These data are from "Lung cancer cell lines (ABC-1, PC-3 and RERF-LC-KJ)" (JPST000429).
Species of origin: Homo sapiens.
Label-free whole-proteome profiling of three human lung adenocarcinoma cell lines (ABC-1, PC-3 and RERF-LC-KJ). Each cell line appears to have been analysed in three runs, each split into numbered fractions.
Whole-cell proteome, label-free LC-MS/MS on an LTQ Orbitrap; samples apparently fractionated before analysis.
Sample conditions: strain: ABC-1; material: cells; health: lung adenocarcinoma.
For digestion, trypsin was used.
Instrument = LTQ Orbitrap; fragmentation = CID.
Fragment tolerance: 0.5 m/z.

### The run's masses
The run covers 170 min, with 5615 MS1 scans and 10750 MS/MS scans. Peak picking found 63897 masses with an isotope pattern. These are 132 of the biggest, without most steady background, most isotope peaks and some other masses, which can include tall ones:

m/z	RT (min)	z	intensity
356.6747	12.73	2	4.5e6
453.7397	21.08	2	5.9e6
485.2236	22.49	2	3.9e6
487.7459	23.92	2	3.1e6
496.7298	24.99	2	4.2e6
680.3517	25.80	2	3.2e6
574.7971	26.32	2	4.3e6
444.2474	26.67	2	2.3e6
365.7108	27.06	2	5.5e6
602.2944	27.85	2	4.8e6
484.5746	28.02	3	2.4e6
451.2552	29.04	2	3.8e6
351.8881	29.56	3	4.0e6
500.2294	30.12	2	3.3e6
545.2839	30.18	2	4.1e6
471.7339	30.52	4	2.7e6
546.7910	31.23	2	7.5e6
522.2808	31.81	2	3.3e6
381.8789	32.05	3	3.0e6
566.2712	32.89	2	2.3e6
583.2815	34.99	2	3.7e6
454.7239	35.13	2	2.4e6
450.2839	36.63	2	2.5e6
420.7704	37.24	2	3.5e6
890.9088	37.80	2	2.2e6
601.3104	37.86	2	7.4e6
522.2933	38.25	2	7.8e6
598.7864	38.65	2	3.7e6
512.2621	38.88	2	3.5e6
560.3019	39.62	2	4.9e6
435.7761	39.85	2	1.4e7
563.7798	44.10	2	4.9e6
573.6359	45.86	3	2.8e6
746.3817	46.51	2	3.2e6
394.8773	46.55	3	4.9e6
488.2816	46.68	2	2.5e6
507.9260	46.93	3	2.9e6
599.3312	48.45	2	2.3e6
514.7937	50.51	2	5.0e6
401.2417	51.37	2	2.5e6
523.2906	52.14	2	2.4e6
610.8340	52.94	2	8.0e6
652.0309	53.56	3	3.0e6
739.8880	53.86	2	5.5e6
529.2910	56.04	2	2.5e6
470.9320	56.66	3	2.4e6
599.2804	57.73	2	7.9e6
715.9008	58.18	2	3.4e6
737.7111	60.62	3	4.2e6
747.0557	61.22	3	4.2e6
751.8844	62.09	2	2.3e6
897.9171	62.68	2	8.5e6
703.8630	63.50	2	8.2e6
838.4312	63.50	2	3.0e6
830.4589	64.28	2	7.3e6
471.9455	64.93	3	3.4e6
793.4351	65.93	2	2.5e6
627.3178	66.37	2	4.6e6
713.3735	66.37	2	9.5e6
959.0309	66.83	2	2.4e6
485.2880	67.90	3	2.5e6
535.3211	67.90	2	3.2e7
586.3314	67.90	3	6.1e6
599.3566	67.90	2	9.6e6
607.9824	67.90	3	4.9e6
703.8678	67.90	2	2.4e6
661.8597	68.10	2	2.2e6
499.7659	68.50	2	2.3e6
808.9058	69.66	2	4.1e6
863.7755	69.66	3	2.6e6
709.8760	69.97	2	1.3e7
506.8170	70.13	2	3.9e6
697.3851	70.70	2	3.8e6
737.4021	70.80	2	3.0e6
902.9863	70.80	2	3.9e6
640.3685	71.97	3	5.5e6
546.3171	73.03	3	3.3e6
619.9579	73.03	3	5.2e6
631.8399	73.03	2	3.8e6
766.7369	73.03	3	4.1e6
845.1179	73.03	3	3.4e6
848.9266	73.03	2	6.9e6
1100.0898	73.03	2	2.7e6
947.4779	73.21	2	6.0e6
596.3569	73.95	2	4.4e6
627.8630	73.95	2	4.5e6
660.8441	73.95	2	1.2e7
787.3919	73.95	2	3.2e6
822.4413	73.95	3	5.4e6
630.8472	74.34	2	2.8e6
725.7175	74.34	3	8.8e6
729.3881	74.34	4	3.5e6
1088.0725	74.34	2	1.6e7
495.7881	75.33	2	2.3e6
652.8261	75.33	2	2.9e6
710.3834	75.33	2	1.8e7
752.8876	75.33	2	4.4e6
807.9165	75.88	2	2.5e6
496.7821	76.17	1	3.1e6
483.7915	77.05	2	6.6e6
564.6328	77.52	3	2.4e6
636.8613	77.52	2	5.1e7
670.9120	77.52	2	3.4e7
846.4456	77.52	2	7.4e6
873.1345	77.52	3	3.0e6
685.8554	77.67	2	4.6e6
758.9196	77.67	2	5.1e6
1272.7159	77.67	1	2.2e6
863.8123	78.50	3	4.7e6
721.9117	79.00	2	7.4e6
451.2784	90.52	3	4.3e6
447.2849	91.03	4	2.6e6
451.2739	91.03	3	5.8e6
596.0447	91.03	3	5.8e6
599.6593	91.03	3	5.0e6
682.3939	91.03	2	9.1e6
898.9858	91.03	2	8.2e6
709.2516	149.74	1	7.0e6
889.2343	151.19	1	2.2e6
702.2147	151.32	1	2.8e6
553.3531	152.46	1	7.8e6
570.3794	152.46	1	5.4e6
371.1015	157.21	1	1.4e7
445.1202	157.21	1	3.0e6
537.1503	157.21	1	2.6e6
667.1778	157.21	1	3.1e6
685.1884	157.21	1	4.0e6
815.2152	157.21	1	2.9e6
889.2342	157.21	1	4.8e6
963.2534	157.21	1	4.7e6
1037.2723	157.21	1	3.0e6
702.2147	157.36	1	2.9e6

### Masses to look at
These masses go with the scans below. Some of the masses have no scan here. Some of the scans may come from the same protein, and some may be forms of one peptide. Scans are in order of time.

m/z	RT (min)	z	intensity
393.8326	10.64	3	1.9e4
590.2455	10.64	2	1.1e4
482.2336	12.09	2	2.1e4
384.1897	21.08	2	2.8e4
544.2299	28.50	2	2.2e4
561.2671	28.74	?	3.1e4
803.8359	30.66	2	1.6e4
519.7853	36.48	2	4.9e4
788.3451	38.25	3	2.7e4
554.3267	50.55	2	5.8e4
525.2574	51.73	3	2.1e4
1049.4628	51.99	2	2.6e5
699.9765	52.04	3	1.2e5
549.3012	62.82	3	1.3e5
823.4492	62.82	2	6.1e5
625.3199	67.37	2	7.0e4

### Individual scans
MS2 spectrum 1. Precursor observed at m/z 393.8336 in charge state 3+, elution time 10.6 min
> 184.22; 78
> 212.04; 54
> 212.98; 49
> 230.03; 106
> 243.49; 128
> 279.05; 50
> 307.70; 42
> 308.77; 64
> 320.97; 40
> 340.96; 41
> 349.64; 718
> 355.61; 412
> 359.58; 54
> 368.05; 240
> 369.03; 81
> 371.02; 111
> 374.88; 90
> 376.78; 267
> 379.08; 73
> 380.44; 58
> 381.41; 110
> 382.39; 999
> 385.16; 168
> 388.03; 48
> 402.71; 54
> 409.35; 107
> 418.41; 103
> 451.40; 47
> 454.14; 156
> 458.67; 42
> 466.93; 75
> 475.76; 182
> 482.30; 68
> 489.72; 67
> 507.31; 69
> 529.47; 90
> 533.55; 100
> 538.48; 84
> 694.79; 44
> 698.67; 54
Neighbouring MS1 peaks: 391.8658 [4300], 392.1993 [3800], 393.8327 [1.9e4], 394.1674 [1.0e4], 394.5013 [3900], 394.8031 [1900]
Marked peaks:
349.64,y6^2
418.41,y7^2
475.76,y8^2
355.61,y9^3
230.03,b2
482.30,b4
409.35,y7-H2O^2
Putative peptide: DNDHPDHSSR (99%)
From: Alpha-(1,6)-fucosyltransferase (FUT8, Q9BYC5)

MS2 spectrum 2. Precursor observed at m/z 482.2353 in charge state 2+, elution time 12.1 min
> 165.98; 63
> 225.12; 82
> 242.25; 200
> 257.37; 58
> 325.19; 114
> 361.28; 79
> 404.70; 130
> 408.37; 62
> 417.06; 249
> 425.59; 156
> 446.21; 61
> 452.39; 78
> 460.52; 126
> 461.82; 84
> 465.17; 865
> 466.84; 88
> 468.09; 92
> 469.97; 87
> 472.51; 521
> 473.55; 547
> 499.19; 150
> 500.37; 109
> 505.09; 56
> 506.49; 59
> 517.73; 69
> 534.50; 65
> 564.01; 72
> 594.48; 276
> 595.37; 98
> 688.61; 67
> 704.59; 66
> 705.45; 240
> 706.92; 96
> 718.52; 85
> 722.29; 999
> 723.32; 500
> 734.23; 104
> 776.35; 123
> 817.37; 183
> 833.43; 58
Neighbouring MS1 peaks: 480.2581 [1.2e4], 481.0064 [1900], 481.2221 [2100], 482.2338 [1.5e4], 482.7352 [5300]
Marked peaks:
465.17,y4
594.48,y5
722.29,y6
242.25,b2
499.19,b4
817.37,b7
361.28,y3-NH3
833.43,y7-NH3
225.12,b2-NH3
473.55,prec-H2O^2
595.37,y5 iso1
723.32,y6 iso1
Putative peptide: IQQESGC[+71.0371]K (90%)
From: Far upstream element-binding protein 1 (FUBP1, Q96AE4)

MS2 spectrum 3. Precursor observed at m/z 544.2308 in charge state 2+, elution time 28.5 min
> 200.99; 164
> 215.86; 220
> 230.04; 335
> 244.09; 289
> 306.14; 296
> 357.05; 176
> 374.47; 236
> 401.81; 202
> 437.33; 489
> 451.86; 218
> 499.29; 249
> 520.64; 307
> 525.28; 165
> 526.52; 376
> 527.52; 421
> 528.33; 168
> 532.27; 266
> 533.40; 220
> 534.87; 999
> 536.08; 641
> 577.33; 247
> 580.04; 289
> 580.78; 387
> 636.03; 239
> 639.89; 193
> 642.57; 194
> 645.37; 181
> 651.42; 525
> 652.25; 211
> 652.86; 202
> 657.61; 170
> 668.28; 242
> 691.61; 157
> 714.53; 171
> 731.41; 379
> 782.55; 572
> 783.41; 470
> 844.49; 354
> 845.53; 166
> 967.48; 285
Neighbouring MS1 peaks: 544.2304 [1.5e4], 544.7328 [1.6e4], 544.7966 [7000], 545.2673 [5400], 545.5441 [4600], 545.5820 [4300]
Marked peaks:
651.42,y5
782.55,y6
306.14,b2
437.33,b3
534.87,prec-H2O^2
652.25,y5 iso1
Putative peptide: C[+71.0371]MMAQYNR (90%)
From: Stress-induced-phosphoprotein 1 (STIP1, P31948)

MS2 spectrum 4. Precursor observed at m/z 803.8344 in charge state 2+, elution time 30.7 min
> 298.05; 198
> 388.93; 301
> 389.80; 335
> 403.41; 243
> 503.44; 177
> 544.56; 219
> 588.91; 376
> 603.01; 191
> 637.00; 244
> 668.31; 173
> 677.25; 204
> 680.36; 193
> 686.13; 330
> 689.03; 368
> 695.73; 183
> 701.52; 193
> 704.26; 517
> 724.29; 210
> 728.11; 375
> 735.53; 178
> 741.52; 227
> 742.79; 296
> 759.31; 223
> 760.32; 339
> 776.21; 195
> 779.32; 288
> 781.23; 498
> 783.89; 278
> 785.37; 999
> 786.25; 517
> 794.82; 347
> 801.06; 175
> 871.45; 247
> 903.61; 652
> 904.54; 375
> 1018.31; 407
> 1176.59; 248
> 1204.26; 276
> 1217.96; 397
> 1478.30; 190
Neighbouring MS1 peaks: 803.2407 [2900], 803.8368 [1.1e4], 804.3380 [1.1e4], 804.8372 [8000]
Marked peaks:
389.80,y4
503.44,y5
677.25,y6
903.61,y8
1018.31,y9
1204.26,y11
603.01,y11^2
695.73,y13^2
588.91,b6
704.26,b7
801.06,b8
686.13,b7-H2O
794.82,prec-H2O^2
904.54,y8 iso1
Putative peptide: TDGEGEDPEC[+71.0371]LGEGK (90%)
From: Immunity-related GTPase family Q protein (IRGQ, Q8WZA9)

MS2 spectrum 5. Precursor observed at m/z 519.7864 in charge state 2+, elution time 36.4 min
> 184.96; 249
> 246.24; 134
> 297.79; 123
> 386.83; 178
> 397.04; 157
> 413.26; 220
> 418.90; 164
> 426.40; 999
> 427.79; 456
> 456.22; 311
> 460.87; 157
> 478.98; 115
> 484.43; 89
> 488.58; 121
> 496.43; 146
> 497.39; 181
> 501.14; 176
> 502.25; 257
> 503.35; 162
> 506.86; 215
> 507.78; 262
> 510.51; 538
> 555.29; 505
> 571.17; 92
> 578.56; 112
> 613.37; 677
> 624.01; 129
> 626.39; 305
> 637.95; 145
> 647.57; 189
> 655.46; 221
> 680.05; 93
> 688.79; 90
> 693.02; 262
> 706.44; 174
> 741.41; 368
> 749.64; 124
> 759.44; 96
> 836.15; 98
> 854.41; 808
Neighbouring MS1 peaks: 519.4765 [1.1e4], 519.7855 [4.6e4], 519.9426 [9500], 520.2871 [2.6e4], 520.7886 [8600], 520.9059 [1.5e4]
Marked peaks:
426.40,y4
555.29,y5
626.39,y6
741.41,y7
854.41,y8
427.79,y8^2
413.26,b4
613.37,b6
484.43,y9^2 or b5
510.51,prec-H2O^2
Putative peptide: AILDAEPGPR (99%)
From: TBC1 domain family member 10A (TBC1D10A, Q9BXI6)

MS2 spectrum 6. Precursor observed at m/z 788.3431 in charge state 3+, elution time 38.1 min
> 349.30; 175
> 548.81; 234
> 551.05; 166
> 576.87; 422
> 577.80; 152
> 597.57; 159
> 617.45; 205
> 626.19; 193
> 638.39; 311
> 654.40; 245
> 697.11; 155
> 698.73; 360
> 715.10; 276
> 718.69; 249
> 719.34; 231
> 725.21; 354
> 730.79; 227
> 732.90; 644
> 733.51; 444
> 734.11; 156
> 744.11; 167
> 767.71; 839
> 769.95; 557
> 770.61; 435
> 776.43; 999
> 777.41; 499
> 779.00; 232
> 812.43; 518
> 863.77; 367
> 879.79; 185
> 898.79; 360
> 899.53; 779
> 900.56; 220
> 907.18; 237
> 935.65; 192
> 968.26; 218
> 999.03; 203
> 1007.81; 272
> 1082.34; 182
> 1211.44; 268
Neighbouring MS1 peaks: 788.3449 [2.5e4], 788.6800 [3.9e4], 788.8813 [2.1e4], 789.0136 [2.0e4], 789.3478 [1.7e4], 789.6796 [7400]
Marked peaks:
349.30,y2
638.39,y5
725.21,y6
812.43,y7
576.87,y11^2
698.73,y13^2
1082.34,b10
1211.44,b11
732.90,b14^2
776.43,b15^2
863.77,b17^2
907.18,b18^2
597.57,b11-H2O^2
999.03,b20-H2O^2
899.53,y8 or y17^2
Putative peptide: DLLHSEGSENEGPVSSSSSDC[+71.0371]R (90%)
From: Serine/threonine-protein phosphatase 4 regulatory subunit 2 (PPP4R2, Q9NY27)

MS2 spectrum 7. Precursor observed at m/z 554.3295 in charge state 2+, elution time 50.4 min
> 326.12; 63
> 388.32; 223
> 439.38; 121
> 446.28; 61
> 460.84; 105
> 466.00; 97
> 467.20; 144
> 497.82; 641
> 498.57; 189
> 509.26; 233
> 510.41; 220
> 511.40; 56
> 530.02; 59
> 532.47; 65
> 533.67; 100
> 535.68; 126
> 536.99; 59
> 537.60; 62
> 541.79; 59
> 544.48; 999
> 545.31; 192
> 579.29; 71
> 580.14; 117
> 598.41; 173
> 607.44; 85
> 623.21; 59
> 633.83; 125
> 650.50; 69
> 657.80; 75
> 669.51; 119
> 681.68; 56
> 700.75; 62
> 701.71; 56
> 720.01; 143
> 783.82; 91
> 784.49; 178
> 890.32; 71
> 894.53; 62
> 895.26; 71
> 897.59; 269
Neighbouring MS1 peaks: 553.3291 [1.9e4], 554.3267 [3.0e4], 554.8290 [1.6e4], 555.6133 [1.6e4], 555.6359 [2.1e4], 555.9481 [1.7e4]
Marked peaks:
388.32,y4
598.41,y6
669.51,y7
784.49,y8
897.59,y9
497.82,y10^2
439.38,b4
510.41,b5
607.44,b6
511.40,b5 iso1
Putative peptide: LPLDAPLPGSK (99%)
From: TBC1 domain family member 10A (TBC1D10A, Q9BXI6)

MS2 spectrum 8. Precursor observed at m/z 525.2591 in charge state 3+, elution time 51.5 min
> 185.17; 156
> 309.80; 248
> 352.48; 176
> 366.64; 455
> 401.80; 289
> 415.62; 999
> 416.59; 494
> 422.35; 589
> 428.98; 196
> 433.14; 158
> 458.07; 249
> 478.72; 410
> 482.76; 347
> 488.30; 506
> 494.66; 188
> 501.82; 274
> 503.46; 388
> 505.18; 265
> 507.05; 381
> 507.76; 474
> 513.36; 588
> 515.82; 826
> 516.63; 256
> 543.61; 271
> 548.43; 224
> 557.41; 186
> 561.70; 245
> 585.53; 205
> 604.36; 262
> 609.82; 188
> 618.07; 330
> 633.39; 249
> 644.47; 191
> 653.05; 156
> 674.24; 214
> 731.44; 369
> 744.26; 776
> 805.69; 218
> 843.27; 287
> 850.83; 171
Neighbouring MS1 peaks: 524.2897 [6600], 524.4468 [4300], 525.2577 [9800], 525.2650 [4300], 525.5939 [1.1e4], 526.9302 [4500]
Marked peaks: none
Putative peptide: not identified

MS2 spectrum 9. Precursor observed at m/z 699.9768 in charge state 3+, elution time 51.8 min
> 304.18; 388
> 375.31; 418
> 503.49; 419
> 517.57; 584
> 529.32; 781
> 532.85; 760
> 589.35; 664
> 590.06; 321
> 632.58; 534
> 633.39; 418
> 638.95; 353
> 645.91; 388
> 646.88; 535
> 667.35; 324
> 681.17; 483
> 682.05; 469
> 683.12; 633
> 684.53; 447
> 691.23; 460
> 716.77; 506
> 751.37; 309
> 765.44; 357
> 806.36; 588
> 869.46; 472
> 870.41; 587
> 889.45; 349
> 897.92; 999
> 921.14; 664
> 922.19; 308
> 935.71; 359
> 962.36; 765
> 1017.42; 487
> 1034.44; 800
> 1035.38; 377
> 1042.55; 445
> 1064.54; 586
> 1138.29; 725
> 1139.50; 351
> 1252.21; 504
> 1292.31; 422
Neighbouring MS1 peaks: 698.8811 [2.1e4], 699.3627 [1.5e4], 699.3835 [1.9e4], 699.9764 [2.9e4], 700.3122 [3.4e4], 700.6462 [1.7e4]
Marked peaks:
304.18,y2
375.31,y3
503.49,y4
806.36,y6
1064.54,y8
532.85,y8^2
589.35,y9^2
645.91,y10^2
1034.44,b9
517.57,b9^2
646.88,b11^2
897.92,b15^2
962.36,b16^2
1035.38,b9 iso1
Putative peptide: YSEEANNLIEEC[+71.0371]EQAER (90%)
From: ERO1-like protein alpha (ERO1A, Q96HE7)

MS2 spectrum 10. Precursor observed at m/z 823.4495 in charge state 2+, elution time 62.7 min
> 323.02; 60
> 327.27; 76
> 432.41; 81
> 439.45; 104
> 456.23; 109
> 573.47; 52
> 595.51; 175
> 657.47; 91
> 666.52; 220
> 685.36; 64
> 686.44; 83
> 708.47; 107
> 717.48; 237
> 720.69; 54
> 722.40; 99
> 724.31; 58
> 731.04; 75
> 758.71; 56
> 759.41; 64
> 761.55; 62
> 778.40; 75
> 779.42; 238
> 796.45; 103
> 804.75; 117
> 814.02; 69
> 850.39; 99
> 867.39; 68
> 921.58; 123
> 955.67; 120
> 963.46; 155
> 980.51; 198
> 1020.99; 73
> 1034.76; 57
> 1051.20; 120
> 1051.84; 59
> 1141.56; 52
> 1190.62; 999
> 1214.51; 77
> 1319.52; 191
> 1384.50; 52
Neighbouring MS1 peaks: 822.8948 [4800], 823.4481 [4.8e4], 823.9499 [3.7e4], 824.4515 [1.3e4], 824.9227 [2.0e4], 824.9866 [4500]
Marked peaks:
432.41,y4
595.51,y5
666.52,y6
779.42,y7
921.58,y9
1190.62,y12
1319.52,y13
717.48,y14^2
327.27,b3
456.23,b4
796.45,b8
867.39,b9
980.51,b10
1214.51,b12
1384.50,b14
761.55,y7-H2O
439.45,b4-NH3
778.40,b8-H2O
963.46,b10-NH3
708.47,b7-NH3 or y14-H2O^2
850.39,y8 or b9-NH3
Putative peptide: VINEPTAAALAYGLDK (99%)
From: Stress-70 protein, mitochondrial (HSPA9, P38646)

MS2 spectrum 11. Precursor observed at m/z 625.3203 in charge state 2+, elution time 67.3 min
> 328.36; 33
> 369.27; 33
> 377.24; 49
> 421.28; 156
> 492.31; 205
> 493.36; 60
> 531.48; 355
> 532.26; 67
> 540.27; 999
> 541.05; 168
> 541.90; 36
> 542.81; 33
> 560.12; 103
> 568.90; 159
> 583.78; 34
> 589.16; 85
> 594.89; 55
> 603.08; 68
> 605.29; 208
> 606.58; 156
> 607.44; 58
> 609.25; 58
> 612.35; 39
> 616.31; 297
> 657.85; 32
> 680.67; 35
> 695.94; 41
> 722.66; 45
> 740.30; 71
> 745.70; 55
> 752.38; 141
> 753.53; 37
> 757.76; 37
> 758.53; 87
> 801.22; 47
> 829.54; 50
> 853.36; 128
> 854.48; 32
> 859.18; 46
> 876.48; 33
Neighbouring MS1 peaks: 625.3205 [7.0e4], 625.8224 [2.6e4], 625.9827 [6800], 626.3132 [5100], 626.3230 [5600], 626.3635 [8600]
Marked peaks:
421.28,y3
492.31,y4
605.29,y5
752.38,y6
853.36,y7
540.27,y9^2
568.90,y10^2
758.53,b7
829.54,b8
531.48,y9-H2O^2
369.27,a4
616.31,prec-H2O^2
493.36,y4 iso1
753.53,y6 iso1
854.48,y7 iso1
Putative peptide: LGPETFLAMDR (99%)
From: Alkaline phosphatase, germ cell type (ALPG, P10696)

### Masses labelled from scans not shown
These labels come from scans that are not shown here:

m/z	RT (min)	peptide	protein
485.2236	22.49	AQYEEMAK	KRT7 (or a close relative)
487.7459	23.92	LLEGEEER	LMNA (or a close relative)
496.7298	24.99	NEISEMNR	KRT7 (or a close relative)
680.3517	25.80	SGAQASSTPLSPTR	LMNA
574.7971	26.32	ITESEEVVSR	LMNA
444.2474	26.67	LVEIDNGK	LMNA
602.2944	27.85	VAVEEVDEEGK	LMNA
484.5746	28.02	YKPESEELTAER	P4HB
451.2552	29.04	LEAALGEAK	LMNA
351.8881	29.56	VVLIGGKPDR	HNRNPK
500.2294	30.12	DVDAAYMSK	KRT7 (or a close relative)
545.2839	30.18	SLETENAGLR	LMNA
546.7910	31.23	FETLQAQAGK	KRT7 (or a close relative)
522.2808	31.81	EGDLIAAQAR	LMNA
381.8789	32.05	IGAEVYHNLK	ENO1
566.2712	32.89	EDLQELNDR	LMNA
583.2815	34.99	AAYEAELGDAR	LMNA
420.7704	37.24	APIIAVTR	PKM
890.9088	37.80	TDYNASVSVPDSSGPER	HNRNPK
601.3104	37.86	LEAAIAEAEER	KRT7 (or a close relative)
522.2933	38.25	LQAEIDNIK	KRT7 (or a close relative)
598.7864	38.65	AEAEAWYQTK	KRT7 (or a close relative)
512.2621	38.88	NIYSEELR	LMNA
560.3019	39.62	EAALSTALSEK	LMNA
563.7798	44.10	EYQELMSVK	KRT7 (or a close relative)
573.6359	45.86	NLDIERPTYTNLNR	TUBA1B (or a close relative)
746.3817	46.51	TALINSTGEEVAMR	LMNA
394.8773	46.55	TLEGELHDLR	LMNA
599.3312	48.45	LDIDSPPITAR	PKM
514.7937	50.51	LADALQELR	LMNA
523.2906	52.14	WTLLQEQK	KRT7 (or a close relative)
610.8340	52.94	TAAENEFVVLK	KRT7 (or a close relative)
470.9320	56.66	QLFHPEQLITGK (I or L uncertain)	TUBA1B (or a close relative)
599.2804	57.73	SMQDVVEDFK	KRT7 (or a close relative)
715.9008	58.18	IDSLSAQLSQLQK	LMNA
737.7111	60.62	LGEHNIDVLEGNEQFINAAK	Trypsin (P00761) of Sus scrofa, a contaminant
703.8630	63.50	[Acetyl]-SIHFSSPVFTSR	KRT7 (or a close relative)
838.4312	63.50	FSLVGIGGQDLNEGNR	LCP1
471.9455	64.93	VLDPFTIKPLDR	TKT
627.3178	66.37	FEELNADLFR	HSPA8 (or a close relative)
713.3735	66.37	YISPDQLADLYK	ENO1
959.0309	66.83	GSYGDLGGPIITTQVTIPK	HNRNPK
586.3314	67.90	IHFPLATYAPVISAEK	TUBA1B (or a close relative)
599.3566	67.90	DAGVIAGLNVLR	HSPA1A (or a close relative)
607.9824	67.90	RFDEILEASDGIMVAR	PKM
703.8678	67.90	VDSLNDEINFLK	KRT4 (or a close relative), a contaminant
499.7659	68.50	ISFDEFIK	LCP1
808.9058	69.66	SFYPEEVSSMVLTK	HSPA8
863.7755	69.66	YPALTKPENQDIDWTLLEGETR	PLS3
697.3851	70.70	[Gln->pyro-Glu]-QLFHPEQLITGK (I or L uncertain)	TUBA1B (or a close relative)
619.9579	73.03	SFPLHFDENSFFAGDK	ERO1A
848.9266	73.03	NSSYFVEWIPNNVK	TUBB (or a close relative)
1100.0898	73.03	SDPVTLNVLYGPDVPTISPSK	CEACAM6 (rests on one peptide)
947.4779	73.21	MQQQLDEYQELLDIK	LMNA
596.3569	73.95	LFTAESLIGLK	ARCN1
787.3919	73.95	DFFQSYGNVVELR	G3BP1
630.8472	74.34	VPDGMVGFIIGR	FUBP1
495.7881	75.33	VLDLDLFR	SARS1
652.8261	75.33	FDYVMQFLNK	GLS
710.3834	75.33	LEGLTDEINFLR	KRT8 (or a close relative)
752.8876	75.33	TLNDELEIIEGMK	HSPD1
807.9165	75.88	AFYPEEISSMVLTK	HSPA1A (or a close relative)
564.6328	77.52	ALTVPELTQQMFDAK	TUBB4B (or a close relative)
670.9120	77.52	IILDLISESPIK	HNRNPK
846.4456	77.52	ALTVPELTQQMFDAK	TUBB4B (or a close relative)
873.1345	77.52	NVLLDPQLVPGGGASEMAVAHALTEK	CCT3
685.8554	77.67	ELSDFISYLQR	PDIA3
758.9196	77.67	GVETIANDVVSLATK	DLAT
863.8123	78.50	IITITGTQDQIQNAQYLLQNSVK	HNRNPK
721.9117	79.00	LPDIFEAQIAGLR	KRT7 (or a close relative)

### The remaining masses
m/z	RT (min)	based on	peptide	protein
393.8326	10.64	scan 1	DNDHPDHSSR	FUT8
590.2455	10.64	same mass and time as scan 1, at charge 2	DNDHPDHSSR	FUT8
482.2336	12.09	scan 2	IQQESGC[+71.0371]K	FUBP1
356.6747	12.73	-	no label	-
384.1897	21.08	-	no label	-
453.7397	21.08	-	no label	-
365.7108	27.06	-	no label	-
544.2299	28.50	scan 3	C[+71.0371]MMAQYNR	STIP1
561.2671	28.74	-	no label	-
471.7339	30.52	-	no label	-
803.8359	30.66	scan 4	TDGEGEDPEC[+71.0371]LGEGK	IRGQ
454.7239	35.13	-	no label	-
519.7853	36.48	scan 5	AILDAEPGPR	TBC1D10A
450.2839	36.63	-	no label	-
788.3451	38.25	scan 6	DLLHSEGSENEGPVSSSSSDC[+71.0371]R	PPP4R2
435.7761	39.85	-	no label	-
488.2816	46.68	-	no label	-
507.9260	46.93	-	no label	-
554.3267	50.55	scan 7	LPLDAPLPGSK	TBC1D10A
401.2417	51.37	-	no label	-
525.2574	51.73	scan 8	no label	-
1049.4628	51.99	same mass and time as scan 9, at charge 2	YSEEANNLIEEC[+71.0371]EQAER	ERO1A
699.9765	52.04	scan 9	YSEEANNLIEEC[+71.0371]EQAER	ERO1A
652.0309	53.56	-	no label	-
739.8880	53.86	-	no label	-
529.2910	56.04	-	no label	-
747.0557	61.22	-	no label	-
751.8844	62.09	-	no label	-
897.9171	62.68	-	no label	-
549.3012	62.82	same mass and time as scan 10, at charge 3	VINEPTAAALAYGLDK	HSPA9
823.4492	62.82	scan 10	VINEPTAAALAYGLDK	HSPA9
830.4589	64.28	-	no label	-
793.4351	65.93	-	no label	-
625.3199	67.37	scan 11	LGPETFLAMDR	ALPG
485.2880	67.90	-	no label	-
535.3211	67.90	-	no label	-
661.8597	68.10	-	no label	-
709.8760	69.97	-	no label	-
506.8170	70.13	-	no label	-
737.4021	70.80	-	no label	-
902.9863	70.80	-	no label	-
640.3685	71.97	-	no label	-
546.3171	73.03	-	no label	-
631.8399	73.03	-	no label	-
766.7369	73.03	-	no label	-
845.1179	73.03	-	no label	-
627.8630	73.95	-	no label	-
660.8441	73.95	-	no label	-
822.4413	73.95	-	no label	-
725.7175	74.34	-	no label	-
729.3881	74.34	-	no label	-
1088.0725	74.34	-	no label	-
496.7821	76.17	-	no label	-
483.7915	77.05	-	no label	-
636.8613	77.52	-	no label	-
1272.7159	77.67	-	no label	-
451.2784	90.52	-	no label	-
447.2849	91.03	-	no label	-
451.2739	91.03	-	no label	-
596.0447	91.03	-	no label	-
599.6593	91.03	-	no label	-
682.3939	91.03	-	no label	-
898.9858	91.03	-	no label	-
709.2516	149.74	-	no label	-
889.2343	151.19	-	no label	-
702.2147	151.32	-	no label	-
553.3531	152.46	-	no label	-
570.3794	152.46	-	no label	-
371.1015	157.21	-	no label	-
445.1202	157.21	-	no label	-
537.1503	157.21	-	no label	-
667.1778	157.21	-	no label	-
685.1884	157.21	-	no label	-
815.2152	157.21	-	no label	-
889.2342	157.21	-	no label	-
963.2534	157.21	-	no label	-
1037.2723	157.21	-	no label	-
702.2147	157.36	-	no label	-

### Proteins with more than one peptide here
- Scans 5 and 7: 2 peptides of TBC1 domain family member 10A (TBC1D10A, Q9BXI6). These scans cover residues 392-401 and 412-422 of its 508 residues.